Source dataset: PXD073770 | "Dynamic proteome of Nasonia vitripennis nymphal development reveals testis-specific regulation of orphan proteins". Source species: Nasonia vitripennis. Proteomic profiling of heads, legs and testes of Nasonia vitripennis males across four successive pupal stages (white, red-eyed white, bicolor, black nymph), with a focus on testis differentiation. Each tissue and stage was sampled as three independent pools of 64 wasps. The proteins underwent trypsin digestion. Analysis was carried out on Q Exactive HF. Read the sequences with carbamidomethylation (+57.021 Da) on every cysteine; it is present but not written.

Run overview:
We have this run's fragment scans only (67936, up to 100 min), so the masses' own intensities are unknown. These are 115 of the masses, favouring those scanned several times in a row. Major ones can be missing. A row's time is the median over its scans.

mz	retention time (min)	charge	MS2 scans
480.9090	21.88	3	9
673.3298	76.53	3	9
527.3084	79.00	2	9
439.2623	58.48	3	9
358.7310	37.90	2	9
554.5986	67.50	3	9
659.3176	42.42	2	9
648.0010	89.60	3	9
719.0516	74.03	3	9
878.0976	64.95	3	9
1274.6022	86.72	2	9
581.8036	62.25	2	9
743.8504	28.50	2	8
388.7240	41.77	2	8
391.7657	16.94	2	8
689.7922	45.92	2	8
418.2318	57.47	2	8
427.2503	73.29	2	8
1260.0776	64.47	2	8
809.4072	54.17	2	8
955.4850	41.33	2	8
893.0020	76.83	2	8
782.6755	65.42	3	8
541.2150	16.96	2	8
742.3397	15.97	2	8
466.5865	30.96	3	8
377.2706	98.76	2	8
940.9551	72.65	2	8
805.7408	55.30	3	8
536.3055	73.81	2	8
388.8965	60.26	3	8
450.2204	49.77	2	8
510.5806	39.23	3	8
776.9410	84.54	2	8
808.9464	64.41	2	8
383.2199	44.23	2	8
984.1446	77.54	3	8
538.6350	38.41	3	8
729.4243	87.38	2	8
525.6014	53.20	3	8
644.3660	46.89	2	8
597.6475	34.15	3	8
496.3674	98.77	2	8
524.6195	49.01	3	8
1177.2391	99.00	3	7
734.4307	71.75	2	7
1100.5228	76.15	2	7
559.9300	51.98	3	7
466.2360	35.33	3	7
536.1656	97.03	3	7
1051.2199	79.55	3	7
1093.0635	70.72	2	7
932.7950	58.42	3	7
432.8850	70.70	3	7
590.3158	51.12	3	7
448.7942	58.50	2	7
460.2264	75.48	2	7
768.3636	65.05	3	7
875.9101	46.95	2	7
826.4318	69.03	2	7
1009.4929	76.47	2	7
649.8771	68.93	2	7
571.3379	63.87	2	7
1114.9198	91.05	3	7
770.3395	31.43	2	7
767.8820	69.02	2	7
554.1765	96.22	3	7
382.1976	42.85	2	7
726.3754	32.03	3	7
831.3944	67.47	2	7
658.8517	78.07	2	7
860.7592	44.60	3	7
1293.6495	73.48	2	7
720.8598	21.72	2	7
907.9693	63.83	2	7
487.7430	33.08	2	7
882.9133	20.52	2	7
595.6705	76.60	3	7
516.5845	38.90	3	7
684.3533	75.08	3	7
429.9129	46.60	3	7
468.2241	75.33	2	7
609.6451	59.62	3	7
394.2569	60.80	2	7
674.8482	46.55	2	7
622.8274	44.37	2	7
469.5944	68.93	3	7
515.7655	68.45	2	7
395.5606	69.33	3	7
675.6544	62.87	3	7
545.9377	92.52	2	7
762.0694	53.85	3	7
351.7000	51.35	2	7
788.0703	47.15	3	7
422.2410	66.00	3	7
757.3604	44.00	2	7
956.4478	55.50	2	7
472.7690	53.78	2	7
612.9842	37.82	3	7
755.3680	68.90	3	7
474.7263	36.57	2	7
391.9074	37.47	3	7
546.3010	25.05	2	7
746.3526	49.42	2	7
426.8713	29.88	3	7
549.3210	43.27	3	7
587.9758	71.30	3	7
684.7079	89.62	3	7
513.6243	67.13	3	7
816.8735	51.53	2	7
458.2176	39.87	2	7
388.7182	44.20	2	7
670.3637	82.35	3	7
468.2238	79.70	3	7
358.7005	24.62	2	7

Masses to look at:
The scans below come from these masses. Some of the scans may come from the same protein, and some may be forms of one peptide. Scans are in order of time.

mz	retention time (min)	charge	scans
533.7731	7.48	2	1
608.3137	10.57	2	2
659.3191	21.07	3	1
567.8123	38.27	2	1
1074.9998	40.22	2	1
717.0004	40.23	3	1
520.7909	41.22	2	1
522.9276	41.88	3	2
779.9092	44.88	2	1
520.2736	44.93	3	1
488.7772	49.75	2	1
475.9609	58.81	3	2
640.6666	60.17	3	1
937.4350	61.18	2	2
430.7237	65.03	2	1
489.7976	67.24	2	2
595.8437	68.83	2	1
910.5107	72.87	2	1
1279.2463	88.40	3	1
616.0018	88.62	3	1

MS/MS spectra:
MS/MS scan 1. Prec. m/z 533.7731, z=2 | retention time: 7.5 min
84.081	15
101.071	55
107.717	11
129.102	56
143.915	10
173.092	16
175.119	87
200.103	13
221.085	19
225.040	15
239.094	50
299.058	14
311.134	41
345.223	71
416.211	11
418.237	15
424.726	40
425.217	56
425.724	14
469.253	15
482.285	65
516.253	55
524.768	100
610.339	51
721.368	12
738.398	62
Peptide: EAQQQHGLR (99%)
Fragment matches: 524.768 [precursor-H2O++], 175.119 [y1+], 345.223 [y3+], 482.285 [y4+], 738.398 [y6+], 425.217 [y7-NH3++], 101.071 [imm. Q], 610.339 [y5+], 311.134 [b3-H2O+], 173.092 [a2+], 469.253 [y8++], 200.103 [int AQ], 721.368 [y6-NH3+]

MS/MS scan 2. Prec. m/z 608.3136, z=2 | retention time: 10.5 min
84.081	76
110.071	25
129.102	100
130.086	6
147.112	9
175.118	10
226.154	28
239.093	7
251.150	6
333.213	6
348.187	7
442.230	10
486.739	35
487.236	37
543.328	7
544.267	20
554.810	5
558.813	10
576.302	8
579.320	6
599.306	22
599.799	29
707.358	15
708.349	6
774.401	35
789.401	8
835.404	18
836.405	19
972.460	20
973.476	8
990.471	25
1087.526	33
Peptide: KPSEPTVENSK (99%)
Fragment matches: 129.102 [y1-H2O+], 84.081 [imm. K-NH3], 487.236 [y9-H2O++ isotope], 486.739 [y9-H2O++], 774.401 [y7+], 1087.526 [y10+], 599.799 [precursor-NH3++], 226.154 [b2+], 990.471 [y9+], 599.306 [precursor-H2O++], 544.267 [y10++], 972.460 [y9-H2O+], 442.230 [b4+], 147.112 [y1+], 576.302 [y5+], 348.187 [y3+], 130.086 [y1-NH3+]

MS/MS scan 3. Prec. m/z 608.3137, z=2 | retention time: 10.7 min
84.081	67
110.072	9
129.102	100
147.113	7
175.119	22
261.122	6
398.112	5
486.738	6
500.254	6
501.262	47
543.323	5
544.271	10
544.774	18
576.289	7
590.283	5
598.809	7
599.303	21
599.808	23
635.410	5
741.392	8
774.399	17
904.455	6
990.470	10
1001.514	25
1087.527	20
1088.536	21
Same precursor as scan 2 and at about the same time. The peaks in common include that scan's y1+, y5+, y7+, y9+, y10+ and y10++.
Peptide: KPSEPTVENSK (99%)
Fragment matches: 129.102 [y1-H2O+], 84.081 [imm. K-NH3], 599.808 [precursor-NH3++], 599.303 [precursor-H2O++], 1088.536 [y10+ isotope], 1087.527 [y10+], 774.399 [y7+], 544.271 [y10++], 990.470 [y9+], 576.289 [y5+], 147.113 [y1+], 486.738 [y9-H2O++]

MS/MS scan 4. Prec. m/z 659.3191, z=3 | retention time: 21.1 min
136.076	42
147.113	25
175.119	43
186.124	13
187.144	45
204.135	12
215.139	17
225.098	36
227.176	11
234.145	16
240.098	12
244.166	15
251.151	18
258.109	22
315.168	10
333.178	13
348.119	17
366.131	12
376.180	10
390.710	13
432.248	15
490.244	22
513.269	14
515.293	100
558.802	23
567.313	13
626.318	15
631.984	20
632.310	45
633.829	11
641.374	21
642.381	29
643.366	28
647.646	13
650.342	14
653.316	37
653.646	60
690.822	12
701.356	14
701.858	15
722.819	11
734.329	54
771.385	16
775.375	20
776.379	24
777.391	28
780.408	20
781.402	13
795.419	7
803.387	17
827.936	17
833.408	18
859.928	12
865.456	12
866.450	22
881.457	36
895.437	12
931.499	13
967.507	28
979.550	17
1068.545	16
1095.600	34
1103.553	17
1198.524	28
Peptide: QEIGM(ox)HQQIDHQPSVGR (90%)
Fragment matches: 515.293 [y5+], 653.646 [precursor-NH3+++], 175.119 [y1+], 653.316 [precursor-H2O+++], 258.109 [b2+], 780.408 [y7+], 803.387 [y14++], 771.385 [y14-CH4SO++], 626.318 [y6-NH3+], 701.858 [y12++ isotope], 701.356 [y12++], 390.710 [y7++], 895.437 [y8+], 240.098 [b2-H2O+], 859.928 [y15++], 722.819 [b12-NH3++]

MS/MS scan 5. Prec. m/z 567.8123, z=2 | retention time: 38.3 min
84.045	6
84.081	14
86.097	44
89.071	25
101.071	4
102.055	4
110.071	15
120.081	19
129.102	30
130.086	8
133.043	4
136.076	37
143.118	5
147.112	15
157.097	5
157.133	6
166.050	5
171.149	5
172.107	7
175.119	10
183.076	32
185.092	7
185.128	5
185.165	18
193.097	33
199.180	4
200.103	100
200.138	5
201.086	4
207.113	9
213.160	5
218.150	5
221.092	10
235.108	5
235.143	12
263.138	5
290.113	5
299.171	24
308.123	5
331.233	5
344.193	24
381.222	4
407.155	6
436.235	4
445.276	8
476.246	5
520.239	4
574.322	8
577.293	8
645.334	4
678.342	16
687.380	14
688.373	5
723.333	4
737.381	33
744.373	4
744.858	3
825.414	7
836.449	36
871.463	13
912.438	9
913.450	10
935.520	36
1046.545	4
Peptide: AQVVYENLAK (99%)
Fragment matches: 200.103 [b2+], 86.097 [imm. L/I], 136.076 [imm. Y], 935.520 [y8+], 836.449 [y7+], 737.381 [y6+], 183.076 [b2-NH3+], 129.102 [y1-H2O+], 299.171 [b3+], 147.112 [y1+], 84.081 [imm. K-NH3], 235.143 [int VY-CO], 574.322 [y5+], 445.276 [y4+], 130.086 [y1-NH3+], 172.107 [a2+], 157.133 [int LA-CO], 407.155 [int YEN], 84.045 [imm. E-H2O], 185.128 [int LA], 263.138 [int VY], 200.138 [y2-H2O+], 218.150 [y2+], 331.233 [y3+], 101.071 [imm. Q], 102.055 [imm. E], 520.239 [int YENL], 1046.545 [y9-NH3+]
Another precursor seems to contribute: GYSFTTTAER (2+), giving 175.119 [y1+], 221.092 [b2+], 308.123 [b3+], 476.246 [y4+], 577.293 [y5+], 678.342 [y6+], 825.414 [y7+], 912.438 [y8+]

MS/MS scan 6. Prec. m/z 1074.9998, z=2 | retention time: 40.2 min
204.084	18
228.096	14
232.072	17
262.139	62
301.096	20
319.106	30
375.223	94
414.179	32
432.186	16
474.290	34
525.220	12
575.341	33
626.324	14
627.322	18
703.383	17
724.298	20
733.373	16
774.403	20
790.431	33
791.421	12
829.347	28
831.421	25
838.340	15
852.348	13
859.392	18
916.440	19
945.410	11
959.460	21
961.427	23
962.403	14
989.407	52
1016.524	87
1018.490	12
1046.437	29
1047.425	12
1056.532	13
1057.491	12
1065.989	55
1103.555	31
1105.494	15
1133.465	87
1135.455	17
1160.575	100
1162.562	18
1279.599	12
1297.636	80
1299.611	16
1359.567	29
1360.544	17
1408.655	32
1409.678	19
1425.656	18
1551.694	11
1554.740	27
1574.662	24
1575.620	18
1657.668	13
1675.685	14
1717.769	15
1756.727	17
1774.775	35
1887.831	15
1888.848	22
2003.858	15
Peptide: ACSLYEQHGSPESGATVLDK (99%)
Fragment matches: 1160.575 [y12+], 375.223 [y3+], 1016.524 [y10+], 1133.465 [b10+], 1297.636 [y13+], 262.139 [y2+], 1065.989 [precursor-H2O++], 989.407 [b8+], 1774.775 [b17+], 474.290 [y4+], 790.431 [y8+], 575.341 [y5+], 1408.655 [y14-NH3+], 414.179 [b4-H2O+], 1103.555 [y11+], 319.106 [b3+], 1359.567 [b12+], 1046.437 [b9+], 829.347 [b16-H2O++], 1554.740 [y15+], 1574.662 [b15+], 1888.848 [b18+ isotope], 959.460 [y18++], 301.096 [b3-H2O+], 724.298 [b6+], 859.392 [y16++], 1756.727 [b17-H2O+], 232.072 [b2+], 432.186 [b4+], 838.340 [b16++], 1887.831 [b18+], 1717.769 [y16+], 1675.685 [b16+], 852.348 [b7+], 1657.668 [b16-H2O+]

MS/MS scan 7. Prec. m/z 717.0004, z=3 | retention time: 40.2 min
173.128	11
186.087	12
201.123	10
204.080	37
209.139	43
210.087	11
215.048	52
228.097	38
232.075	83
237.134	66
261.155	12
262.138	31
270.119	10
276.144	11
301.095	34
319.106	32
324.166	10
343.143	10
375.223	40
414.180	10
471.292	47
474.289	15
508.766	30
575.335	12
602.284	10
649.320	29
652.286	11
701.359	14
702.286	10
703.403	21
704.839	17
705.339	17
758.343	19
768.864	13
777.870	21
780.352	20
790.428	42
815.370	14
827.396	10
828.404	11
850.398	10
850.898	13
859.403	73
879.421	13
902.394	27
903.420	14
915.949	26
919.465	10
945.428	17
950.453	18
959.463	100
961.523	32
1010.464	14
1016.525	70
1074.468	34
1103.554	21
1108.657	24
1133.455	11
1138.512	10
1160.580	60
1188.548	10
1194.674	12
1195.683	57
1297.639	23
Same neutral mass as scan 6, at another charge and at about the same time. Shared peaks include scan 6's y5+, y8+, y10+, y11+, y12+, y13+, y16++ and y18++.
Peptide: ACSLYEQHGSPESGATVLDK (99%)
Fragment matches: 959.463 [y18++], 232.075 [b2+], 859.403 [y16++], 1016.525 [y10+], 1160.580 [y12+], 790.428 [y8+], 375.223 [y3+], 204.080 [a2+], 301.095 [b3-H2O+], 319.106 [b3+], 262.138 [y2+], 508.766 [y10++], 649.320 [y13++], 915.949 [y17++], 1297.639 [y13+], 777.870 [y15++], 1103.554 [y11+], 703.403 [y7+], 950.453 [y18-H2O++], 704.839 [y14-NH3++], 474.289 [y4+], 850.898 [y16-NH3++], 768.864 [y15-H2O++], 575.335 [y5+], 1133.455 [b10+], 173.128 [int SL-CO], 919.465 [y9+], 414.180 [b4-H2O+], 850.398 [y16-H2O++], 201.123 [int SL]
Another precursor seems to contribute: RGGETTVEDELQQAQHVHN (3+), giving 270.119 [y2+], 602.284 [b6+], 701.359 [b7+], 705.339 [y6+], 945.428 [b9+], 1074.468 [b10+]

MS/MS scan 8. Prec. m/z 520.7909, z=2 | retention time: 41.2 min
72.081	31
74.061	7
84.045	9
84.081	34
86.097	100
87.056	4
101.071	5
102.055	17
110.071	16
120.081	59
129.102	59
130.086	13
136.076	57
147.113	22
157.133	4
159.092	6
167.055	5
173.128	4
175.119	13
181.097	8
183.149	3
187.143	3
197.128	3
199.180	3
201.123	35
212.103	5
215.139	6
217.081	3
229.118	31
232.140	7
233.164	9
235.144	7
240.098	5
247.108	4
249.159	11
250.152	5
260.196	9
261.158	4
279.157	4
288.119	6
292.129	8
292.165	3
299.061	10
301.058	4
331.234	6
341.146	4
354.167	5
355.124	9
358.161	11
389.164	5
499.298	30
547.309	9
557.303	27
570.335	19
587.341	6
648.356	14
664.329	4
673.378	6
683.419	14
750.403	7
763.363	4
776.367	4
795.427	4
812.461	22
Peptide: VEELAPNLR (99%)
Fragment matches: 86.097 [imm. L/I], 201.123 [a2+], 72.081 [imm. V], 229.118 [b2+], 499.298 [y4+], 812.461 [y7+], 570.335 [y5+], 102.055 [imm. E], 683.419 [y6+], 175.119 [y1+], 358.161 [b3+], 84.045 [imm. E-H2O], 250.152 [y4++], 87.056 [imm. N]
Another precursor seems to contribute: LYKDNEFTSEALK (3+), giving 147.113 [y1+], 260.196 [y2+], 331.234 [y3+], 547.309 [y5+], 648.356 [y6+], 763.363 [b6+], 795.427 [y7+]

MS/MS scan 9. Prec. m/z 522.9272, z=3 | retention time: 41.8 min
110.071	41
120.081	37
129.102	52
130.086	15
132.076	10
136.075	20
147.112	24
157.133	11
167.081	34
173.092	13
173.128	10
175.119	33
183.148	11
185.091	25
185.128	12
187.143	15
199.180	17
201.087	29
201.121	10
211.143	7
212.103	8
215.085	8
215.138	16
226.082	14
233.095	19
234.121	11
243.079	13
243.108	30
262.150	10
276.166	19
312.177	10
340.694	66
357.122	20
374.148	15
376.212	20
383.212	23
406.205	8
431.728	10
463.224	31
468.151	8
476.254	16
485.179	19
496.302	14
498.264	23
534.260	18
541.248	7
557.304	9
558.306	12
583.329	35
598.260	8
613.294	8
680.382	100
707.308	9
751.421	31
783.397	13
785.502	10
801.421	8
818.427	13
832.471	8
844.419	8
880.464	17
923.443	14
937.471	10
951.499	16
Peptide: EMNQLAEAPSLAHR (99%)
Fragment matches: 680.382 [y6+], 340.694 [y6++], 110.071 [imm. H], 583.329 [y5+], 167.081 [int PS-H2O], 175.119 [y1+], 751.421 [y7+], 243.108 [int NQ], 201.087 [int AE], 185.091 [int PS], 383.212 [y3+], 376.212 [y7++], 357.122 [b3-H2O+], 485.179 [b4-H2O+], 233.095 [a2+], 880.464 [y8+], 951.499 [y9+], 476.254 [y9++], 374.148 [int MNQ], 496.302 [y4+], 173.092 [int AE-CO], 243.079 [b2-H2O+], 185.128 [int LA], 157.133 [int LA-CO], 201.121 [int SL], 431.728 [y8-H2O++], 173.128 [int SL-CO], 312.177 [y2+], 598.260 [b5-H2O+]

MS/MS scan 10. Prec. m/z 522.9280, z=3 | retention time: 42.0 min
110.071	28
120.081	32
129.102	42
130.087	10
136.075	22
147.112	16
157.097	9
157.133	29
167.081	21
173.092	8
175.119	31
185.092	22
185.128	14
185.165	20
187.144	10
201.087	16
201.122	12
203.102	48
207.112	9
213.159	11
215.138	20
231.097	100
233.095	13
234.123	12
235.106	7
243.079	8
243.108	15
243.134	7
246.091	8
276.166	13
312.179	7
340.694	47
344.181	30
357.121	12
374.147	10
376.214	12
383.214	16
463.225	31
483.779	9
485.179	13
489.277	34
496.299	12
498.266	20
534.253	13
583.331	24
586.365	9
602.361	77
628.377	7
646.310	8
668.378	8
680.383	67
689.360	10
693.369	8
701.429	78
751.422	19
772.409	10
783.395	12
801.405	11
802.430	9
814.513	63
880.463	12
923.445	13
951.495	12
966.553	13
Same precursor as scan 9 and at about the same time. Shared peaks include scan 9's y4+, y5+, y6+, y6++, y7+, y7++, y8+ and y9+.
Peptide: EMNQLAEAPSLAHR (99%)
Fragment matches: 680.383 [y6+], 340.694 [y6++], 175.119 [y1+], 110.071 [imm. H], 583.331 [y5+], 751.422 [y7+], 383.214 [y3+], 485.179 [b4-H2O+], 233.095 [a2+], 951.495 [y9+], 376.214 [y7++], 880.463 [y8+], 357.121 [b3-H2O+], 496.299 [y4+], 374.147 [int MNQ], 243.079 [b2-H2O+], 312.179 [y2+]

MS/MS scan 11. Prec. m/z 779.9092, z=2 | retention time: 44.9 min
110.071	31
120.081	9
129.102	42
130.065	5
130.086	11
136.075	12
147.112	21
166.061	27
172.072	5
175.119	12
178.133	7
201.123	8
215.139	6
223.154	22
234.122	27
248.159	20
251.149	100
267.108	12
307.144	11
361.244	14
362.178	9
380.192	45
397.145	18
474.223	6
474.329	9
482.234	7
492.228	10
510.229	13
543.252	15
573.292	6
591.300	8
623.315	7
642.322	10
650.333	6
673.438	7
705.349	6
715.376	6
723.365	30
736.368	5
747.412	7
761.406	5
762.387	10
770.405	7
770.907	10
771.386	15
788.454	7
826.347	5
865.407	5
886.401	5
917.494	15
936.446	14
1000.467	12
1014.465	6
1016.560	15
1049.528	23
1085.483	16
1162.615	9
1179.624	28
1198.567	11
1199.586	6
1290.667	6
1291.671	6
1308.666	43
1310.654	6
Peptide: LHEYVEDQALLTK (99%)
Fragment matches: 251.149 [b2+], 380.192 [b3+], 1308.666 [y11+], 129.102 [y1-H2O+], 110.071 [imm. H], 723.365 [y12++], 1179.624 [y10+], 223.154 [a2+], 147.112 [y1+], 248.159 [y2+], 1085.483 [b9+], 1016.560 [y9+], 917.494 [y8+], 771.386 [precursor-NH3++], 543.252 [b4+], 361.244 [y3+], 136.075 [imm. Y], 267.108 [int HE], 130.086 [y1-NH3+], 1198.567 [b10+], 642.322 [b5+], 770.907 [precursor-H2O++], 362.178 [b3-H2O+], 474.329 [y4+], 788.454 [y7+], 1291.671 [y11-H2O+ isotope], 1290.667 [y11-H2O+], 215.139 [int LT], 886.401 [b7+]
Another precursor seems to contribute: DGSHILAETQSLCK (2+), giving 307.144 [y2+], 397.145 [b4+], 510.229 [b5+], 623.315 [b6+], 736.368 [y6+], 865.407 [y7+], 936.446 [y8+], 1049.528 [y9+], 1162.615 [y10+]

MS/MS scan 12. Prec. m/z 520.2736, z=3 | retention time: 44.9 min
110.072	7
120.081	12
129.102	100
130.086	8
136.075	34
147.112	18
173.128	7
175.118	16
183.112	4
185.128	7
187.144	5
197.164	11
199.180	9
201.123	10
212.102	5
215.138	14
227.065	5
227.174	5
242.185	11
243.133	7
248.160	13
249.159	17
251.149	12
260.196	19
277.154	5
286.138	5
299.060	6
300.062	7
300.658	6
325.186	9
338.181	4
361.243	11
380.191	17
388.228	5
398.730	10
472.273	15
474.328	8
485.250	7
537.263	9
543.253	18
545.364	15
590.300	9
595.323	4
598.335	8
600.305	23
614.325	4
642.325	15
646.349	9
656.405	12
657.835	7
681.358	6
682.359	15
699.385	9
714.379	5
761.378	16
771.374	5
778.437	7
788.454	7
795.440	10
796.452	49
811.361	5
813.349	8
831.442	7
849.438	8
Same neutral mass as scan 11, at another charge and at about the same time. Shared peaks include that scan's b3+, b4+, b5+, y1+, y2+, y3+, y4+ and y7+.
Peptide: LHEYVEDQALLTK (99%)
Fragment matches: 129.102 [y1-H2O+], 136.075 [imm. Y], 147.112 [y1+], 543.253 [b4+], 380.191 [b3+], 545.364 [y5+], 642.325 [b5+], 248.160 [y2+], 251.149 [b2+], 361.243 [y3+], 130.086 [y1-NH3+], 474.328 [y4+], 110.072 [imm. H], 788.454 [y7+], 614.325 [a5+]

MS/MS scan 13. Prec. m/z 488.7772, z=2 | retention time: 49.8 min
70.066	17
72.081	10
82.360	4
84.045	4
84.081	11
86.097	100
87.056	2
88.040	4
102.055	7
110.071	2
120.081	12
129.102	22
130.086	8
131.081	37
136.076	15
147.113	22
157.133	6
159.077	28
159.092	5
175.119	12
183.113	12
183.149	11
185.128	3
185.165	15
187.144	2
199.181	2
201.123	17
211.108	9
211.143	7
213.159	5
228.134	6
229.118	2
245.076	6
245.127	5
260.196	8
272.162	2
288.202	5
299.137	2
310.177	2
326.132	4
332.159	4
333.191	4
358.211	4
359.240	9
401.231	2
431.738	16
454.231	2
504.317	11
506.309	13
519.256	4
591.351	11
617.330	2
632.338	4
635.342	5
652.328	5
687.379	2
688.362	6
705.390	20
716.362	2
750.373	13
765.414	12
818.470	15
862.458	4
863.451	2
Peptide: SALNSPFIK (99%)
Fragment matches: 86.097 [imm. L/I], 131.081 [a2+], 159.077 [b2+], 129.102 [y1-H2O+], 147.113 [y1+], 705.390 [y6+], 70.066 [imm. P], 818.470 [y7+], 120.081 [imm. F], 84.081 [imm. K-NH3], 504.317 [y4+], 591.351 [y5+], 260.196 [y2+], 130.086 [y1-NH3+], 228.134 [int LN], 688.362 [y6-NH3+], 157.133 [int AL-CO], 245.127 [int PF], 358.211 [int PFI], 332.159 [int SPF], 185.128 [int AL], 87.056 [imm. N], 272.162 [b3+], 299.137 [int NSP], 687.379 [y6-H2O+], 401.231 [y7-NH3++]

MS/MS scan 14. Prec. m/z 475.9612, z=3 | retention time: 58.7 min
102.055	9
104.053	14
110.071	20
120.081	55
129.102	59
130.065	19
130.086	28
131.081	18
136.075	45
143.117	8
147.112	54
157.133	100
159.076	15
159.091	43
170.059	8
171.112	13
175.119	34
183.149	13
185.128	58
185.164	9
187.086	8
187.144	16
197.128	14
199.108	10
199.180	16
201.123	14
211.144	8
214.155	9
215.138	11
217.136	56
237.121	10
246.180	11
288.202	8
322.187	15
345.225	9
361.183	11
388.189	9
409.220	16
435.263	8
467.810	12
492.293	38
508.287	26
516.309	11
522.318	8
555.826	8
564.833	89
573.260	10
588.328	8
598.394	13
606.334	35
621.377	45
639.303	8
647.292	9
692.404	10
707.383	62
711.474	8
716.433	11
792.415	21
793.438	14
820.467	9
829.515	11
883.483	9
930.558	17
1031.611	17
Peptide: ALLPTTLKNDLVK (99%)
Fragment matches: 157.133 [a2+], 564.833 [y10++], 129.102 [y1-H2O+], 185.128 [b2+], 147.112 [y1+], 621.377 [y11++], 130.086 [y1-NH3+], 1031.611 [y9+], 930.558 [y8+], 716.433 [y6+], 516.309 [y9++], 829.515 [y7+], 246.180 [y2+], 588.328 [y5+], 555.826 [y10-H2O++]

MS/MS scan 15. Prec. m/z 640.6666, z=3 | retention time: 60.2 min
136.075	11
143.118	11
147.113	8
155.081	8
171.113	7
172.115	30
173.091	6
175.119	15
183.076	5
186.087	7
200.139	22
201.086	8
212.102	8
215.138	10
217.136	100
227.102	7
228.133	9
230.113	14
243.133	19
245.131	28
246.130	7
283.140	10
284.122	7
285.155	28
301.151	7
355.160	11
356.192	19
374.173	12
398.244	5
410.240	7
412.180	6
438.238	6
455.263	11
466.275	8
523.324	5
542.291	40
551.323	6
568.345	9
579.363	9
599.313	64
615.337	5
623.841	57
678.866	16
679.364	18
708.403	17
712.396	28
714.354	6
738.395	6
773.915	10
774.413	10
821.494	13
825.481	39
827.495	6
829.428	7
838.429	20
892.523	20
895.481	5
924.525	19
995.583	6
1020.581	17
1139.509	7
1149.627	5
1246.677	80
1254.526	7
Peptide: MLEATQPEQALELYKR (99%)
Fragment matches: 217.136 [a2+], 1246.677 [y10+], 623.841 [y10++], 245.131 [b2+], 892.523 [y7+], 838.429 [y14++], 243.133 [int LE], 679.364 [y11-NH3++], 1020.581 [y8+], 708.403 [y5+], 678.866 [y11-H2O++], 175.119 [y1+], 230.113 [int TQ], 821.494 [y6+], 374.173 [b3+], 355.160 [int QPE], 136.075 [imm. Y], 215.138 [int LE-CO], 774.413 [y13++ isotope], 283.140 [int ATQ-H2O], 773.915 [y13++], 579.363 [y4+], 466.275 [y3+], 155.081 [int AT-H2O], 201.086 [int EA], 212.102 [int TQ-H2O], 227.102 [int PE], 301.151 [int ATQ], 829.428 [y14-H2O++], 173.091 [int AT], 738.395 [y12++], 183.076 [int EA-H2O], 1149.627 [y9+]
Another precursor seems to contribute: GINAVLLGPPGSGK (2+), giving 147.113 [y1+], 171.113 [b2+], 285.155 [b3+], 356.192 [b4+], 455.263 [b5+], 542.291 [y6+], 568.345 [b6+], 599.313 [y7+], 712.396 [y8+], 825.481 [y9+], 995.583 [y11+]

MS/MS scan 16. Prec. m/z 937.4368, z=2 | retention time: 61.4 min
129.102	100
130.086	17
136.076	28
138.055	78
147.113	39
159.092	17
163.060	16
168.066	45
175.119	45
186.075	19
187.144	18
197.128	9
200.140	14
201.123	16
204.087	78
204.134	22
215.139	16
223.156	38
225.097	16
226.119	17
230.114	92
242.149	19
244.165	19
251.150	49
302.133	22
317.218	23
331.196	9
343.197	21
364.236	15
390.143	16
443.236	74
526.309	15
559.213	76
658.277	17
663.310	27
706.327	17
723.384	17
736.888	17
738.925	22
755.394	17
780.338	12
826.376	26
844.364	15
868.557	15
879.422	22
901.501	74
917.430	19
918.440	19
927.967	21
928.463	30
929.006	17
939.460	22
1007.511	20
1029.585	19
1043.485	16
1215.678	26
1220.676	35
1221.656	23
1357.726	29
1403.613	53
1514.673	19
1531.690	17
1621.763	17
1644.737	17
Peptide: TQLQSDDFLYTCASPK (99%)
Fragment matches: 129.102 [y1-H2O+], 230.114 [b2+], 1403.613 [y12+], 147.113 [y1+], 136.076 [imm. Y], 663.310 [y6+], 826.376 [y7+], 939.460 [y8+], 343.197 [b3+], 244.165 [y2+], 130.086 [y1-NH3+], 331.196 [y3+]

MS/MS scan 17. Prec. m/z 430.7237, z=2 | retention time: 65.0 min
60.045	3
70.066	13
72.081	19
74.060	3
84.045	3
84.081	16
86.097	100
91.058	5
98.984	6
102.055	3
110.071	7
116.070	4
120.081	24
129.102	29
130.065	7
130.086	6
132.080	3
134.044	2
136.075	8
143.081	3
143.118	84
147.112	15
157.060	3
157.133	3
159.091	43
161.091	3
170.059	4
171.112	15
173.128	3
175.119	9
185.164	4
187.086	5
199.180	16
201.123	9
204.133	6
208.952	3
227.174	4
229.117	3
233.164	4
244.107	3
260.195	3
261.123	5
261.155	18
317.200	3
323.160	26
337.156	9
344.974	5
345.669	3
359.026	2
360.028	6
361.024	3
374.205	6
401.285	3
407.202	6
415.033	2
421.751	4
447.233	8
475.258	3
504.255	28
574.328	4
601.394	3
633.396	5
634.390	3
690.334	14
Peptide: GLWGWGGK (99%)
Fragment matches: 86.097 [imm. L/I], 143.118 [a2+], 159.091 [imm. W], 129.102 [y1-H2O+], 504.255 [y5+], 261.155 [y3+], 84.081 [imm. K-NH3], 147.112 [y1+], 171.112 [b2+], 690.334 [y6+], 337.156 [y6-NH3++], 447.233 [y4+], 130.086 [y1-NH3+], 204.133 [y2+], 345.669 [y6++], 244.107 [int WG]

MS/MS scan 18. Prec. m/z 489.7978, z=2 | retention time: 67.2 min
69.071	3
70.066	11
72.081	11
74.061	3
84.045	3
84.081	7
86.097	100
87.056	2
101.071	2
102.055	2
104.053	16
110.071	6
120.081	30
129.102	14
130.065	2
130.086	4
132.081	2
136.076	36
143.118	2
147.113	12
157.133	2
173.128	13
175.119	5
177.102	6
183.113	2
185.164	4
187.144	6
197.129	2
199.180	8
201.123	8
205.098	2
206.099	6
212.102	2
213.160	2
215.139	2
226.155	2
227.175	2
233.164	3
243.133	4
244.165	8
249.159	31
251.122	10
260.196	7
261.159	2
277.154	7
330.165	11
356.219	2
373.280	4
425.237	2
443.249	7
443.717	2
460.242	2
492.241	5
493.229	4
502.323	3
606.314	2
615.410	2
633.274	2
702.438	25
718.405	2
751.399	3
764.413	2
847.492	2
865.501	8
Peptide: IYSLEILK (99%)
Fragment matches: 86.097 [imm. L/I], 136.076 [imm. Y], 249.159 [a2+], 702.438 [y6+], 129.102 [y1-H2O+], 173.128 [int SL-CO], 147.113 [y1+], 330.165 [int SLE], 199.180 [int IL-CO], 865.501 [y7+], 201.123 [int SL], 260.196 [y2+], 84.081 [imm. K-NH3], 277.154 [b2+], 443.249 [int SLEI], 373.280 [y3+], 130.086 [y1-NH3+], 243.133 [int LE], 493.229 [int YSLE], 84.045 [imm. E-H2O], 502.323 [y4+], 215.139 [int LE-CO], 102.055 [imm. E], 615.410 [y5+], 227.175 [int IL], 847.492 [y7-H2O+], 606.314 [b5+], 183.113 [int SL-H2O], 356.219 [int LEI]

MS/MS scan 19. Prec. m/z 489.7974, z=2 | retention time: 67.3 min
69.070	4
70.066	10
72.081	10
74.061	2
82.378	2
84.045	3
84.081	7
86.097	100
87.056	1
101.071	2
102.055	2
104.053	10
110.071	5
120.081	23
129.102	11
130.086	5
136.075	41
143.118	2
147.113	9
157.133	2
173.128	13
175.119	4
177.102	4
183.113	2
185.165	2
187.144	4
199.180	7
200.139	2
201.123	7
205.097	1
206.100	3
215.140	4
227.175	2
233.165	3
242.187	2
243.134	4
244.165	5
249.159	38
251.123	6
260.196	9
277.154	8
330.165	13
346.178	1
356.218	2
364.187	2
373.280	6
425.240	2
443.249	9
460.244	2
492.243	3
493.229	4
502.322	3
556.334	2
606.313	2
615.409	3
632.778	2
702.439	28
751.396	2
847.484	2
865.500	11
Same precursor as scan 18 and at about the same time. The peaks in common include that scan's b5+, y1+, y2+, y3+, y4+, y5+, y6+ and y7+.
Peptide: IYSLEILK (99%)
Fragment matches: 86.097 [imm. L/I], 136.075 [imm. Y], 249.159 [a2+], 702.439 [y6+], 173.128 [int SL-CO], 330.165 [int SLE], 129.102 [y1-H2O+], 865.500 [y7+], 147.113 [y1+], 443.249 [int SLEI], 260.196 [y2+], 277.154 [b2+], 201.123 [int SL], 199.180 [int IL-CO], 84.081 [imm. K-NH3], 373.280 [y3+], 130.086 [y1-NH3+], 215.140 [int LE-CO], 493.229 [int YSLE], 243.134 [int LE], 84.045 [imm. E-H2O], 502.322 [y4+], 615.409 [y5+], 102.055 [imm. E], 356.218 [int LEI], 847.484 [y7-H2O+], 606.313 [b5+], 242.187 [y2-H2O+], 227.175 [int IL], 364.187 [b3+], 183.113 [int SL-H2O], 346.178 [b3-H2O+]

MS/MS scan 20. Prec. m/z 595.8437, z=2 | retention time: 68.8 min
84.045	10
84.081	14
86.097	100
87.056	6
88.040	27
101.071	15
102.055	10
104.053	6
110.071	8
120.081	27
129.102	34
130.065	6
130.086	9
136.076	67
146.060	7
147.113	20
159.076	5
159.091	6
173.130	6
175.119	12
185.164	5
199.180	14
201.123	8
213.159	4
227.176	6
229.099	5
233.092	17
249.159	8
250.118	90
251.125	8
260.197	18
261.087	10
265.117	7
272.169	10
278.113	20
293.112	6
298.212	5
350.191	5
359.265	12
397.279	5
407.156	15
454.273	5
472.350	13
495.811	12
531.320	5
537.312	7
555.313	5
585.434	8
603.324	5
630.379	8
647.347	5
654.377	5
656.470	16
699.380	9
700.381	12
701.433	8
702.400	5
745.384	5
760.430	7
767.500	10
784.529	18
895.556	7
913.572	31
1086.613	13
Peptide: NYEQALLVLK (99%)
Fragment matches: 86.097 [imm. L/I], 250.118 [a2+], 136.076 [imm. Y], 129.102 [y1-H2O+], 913.572 [y8+], 147.113 [y1+], 278.113 [b2+], 260.197 [y2+], 784.529 [y7+], 656.470 [y6+], 101.071 [imm. Q], 407.156 [b3+], 84.081 [imm. K-NH3], 199.180 [int LL-CO], 472.350 [y4+], 359.265 [y3+], 767.500 [y7-NH3+], 84.045 [imm. E-H2O], 261.087 [b2-NH3+], 102.055 [imm. E], 130.086 [y1-NH3+], 585.434 [y5+], 895.556 [y8-H2O+], 265.117 [int YE-CO], 87.056 [a1+], 227.176 [int LL], 293.112 [int YE], 185.164 [int LV-CO], 298.212 [int ALL], 397.279 [int ALLV], 213.159 [int LV]

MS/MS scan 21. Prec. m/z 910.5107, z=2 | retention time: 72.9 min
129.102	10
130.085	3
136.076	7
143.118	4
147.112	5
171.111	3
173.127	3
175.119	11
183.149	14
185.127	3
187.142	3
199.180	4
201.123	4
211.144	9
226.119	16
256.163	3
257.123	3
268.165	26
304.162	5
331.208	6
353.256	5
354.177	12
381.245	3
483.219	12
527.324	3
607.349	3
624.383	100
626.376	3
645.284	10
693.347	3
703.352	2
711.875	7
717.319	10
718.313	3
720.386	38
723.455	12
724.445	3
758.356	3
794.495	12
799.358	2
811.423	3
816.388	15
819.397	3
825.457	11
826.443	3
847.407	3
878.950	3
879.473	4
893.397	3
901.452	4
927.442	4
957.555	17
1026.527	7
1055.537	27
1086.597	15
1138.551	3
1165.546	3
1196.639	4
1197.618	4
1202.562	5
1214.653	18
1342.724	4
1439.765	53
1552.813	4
Peptide: GLPLPQQEYAVPPVGVR (99%)
Fragment matches: 624.383 [y6+], 1439.765 [y13+], 720.386 [y13++], 268.165 [b3+], 1214.653 [y11+], 957.555 [y9+], 226.119 [int PQ], 1086.597 [y10+], 183.149 [int LP-CO], 794.495 [y8+], 483.219 [int PQQE], 354.177 [int PQQ], 723.455 [y7+], 825.457 [y15++], 175.119 [y1+], 717.319 [int PQQEYA], 211.144 [int LP], 711.875 [y13-NH3++], 136.076 [imm. Y], 1026.527 [b9+], 331.208 [y3+], 353.256 [a4+], 143.118 [a2+], 1196.639 [b11+], 1197.618 [y11-NH3+], 1342.724 [y12+], 381.245 [b4+], 527.324 [y5+], 607.349 [y6-NH3+], 171.111 [b2+], 257.123 [int QQ]

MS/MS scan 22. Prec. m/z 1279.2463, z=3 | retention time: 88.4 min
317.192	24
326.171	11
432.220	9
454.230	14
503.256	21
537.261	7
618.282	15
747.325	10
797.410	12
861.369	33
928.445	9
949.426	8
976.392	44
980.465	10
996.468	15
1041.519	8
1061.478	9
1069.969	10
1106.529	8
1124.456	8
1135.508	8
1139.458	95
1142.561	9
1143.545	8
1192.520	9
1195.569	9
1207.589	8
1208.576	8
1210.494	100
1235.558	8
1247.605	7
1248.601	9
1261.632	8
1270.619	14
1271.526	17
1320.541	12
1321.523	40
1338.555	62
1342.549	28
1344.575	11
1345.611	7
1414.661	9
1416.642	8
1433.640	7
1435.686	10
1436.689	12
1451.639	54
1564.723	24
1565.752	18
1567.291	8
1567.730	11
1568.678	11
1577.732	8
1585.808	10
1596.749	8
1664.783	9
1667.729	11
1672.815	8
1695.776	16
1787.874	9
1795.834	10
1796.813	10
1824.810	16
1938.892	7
Peptide: AFKEWGNYCDAPEVQTLEMLLQAYDNEDADAAR with an M+2 precursor (98%)
Fragment matches: 1210.494 [y11+], 1139.458 [y10+], 1338.555 [y12+], 1451.639 [y13+], 976.392 [y9+], 1321.523 [y12-NH3+], 861.369 [y8+], 1342.549 [b11+], 1564.723 [y14+], 317.192 [y3+], 503.256 [y5+], 1271.526 [b10+], 1695.776 [y15+], 1824.810 [y16+], 996.468 [b8+], 618.282 [y6+], 454.230 [int PEVQ], 1320.541 [y12-H2O+], 1667.729 [b14+], 326.171 [int PEV], 1069.969 [b18++], 747.325 [y7+], 1061.478 [b18-NH3++], 432.220 [y4+], 1135.508 [b19++], 1433.640 [y13-H2O+]

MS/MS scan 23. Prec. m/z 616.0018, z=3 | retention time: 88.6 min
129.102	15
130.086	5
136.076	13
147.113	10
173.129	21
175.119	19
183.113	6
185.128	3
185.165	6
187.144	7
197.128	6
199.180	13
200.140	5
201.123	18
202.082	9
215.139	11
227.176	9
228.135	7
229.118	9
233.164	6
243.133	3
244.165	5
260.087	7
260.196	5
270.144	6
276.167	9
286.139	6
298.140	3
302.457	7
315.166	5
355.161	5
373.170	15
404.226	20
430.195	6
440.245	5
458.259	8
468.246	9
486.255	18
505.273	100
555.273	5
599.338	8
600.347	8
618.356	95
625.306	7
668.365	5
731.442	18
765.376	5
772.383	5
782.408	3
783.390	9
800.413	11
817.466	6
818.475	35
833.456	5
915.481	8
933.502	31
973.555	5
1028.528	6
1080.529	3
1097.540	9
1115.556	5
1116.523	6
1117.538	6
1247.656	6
Peptide: LSGDLLSNLDSLITQTR (99%)
Fragment matches: 505.273 [y4+], 618.356 [y5+], 818.475 [y7+], 933.502 [y8+], 173.129 [a2+], 404.226 [y3+], 175.119 [y1+], 486.255 [b5+], 201.123 [b2+], 731.442 [y6+], 373.170 [b4+], 199.180 [int LL-CO], 215.139 [int IT], 800.413 [b8+], 276.167 [y2+], 468.246 [b5-H2O+], 227.176 [int LL], 783.390 [b8-NH3+], 229.118 [int DL], 1097.540 [b11-H2O+], 202.082 [int SN], 600.347 [y5-H2O+], 599.338 [b6+], 915.481 [y8-H2O+], 458.259 [a5+], 187.144 [int IT-CO], 228.135 [int NL], 260.087 [int SGD], 197.128 [int IT-H2O], 183.113 [b2-H2O+], 286.139 [int GDL], 1247.656 [y11+], 1028.528 [b10+], 430.195 [int SNLD], 355.161 [b4-H2O+], 1115.556 [b11+], 315.166 [int LSN], 668.365 [b7-H2O+], 200.140 [int NL-CO], 782.408 [b8-H2O+]

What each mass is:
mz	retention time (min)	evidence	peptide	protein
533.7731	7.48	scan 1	EAQQQHGLR	Signal recognition particle subunit SRP68 (A0A7M7GC05)
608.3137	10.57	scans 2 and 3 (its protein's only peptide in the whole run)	KPSEPTVENSK	Sequestosome-1 (A0A7M7G8Q9) (rests on one peptide)
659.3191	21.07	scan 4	QEIGM(ox)HQQIDHQPSVGR	Gamma-soluble NSF attachment protein (A0A7M7G7Q1)
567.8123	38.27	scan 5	AQVVYENLAK	Signal recognition particle subunit SRP68 (A0A7M7GC05)
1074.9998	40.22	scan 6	ACSLYEQHGSPESGATVLDK	Gamma-soluble NSF attachment protein (A0A7M7G7Q1)
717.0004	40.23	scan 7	ACSLYEQHGSPESGATVLDK	Gamma-soluble NSF attachment protein (A0A7M7G7Q1)
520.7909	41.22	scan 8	VEELAPNLR	Signal recognition particle subunit SRP68 (A0A7M7GC05)
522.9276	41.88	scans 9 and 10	EMNQLAEAPSLAHR	Gamma-soluble NSF attachment protein (A0A7M7G7Q1)
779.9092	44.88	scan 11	LHEYVEDQALLTK	Signal recognition particle subunit SRP68 (A0A7M7GC05)
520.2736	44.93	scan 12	LHEYVEDQALLTK	Signal recognition particle subunit SRP68 (A0A7M7GC05)
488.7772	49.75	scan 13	SALNSPFIK	Gamma-soluble NSF attachment protein (A0A7M7G7Q1)
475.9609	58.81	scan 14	ALLPTTLKNDLVK	Signal recognition particle subunit SRP68 (A0A7M7GC05)
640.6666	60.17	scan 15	MLEATQPEQALELYKR	Gamma-soluble NSF attachment protein (A0A7M7G7Q1)
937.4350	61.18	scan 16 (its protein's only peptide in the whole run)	TQLQSDDFLYTCASPK	non-specific serine/threonine protein kinase (A0A7M7G5Q6) (rests on one peptide)
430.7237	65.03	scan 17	GLWGWGGK	Signal recognition particle subunit SRP68 (A0A7M7GC05)
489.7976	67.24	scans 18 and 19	IYSLEILK	Signal recognition particle subunit SRP68 (A0A7M7GC05)
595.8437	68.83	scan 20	NYEQALLVLK	Gamma-soluble NSF attachment protein (A0A7M7G7Q1)
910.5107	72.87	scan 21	GLPLPQQEYAVPPVGVR	Gamma-soluble NSF attachment protein (A0A7M7G7Q1)
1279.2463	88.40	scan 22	AFKEWGNYCDAPEVQTLEMLLQAYDNEDADAAR with an M+2 precursor	Gamma-soluble NSF attachment protein (A0A7M7G7Q1)
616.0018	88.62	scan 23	LSGDLLSNLDSLITQTR	Signal recognition particle subunit SRP68 (A0A7M7GC05)

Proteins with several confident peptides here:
- Scans 1, 5, 8, 11, 12, 14, 17, 18, 19 and 23: 8 peptides of Signal recognition particle subunit SRP68 (100123460, A0A7M7GC05). These scans cover residues 21-28, 32-40, 178-187, 201-209, 231-247, 439-451, 493-505 and 560-567 of its 567 residues.
- Scans 4, 6, 7, 9, 10, 13, 15, 20, 21 and 22: 8 peptides of Gamma-soluble NSF attachment protein (100119319, A0A7M7G7Q1). These scans cover residues 75-118, 122-137, 177-193, 214-255 and 267-283 of its 366 residues.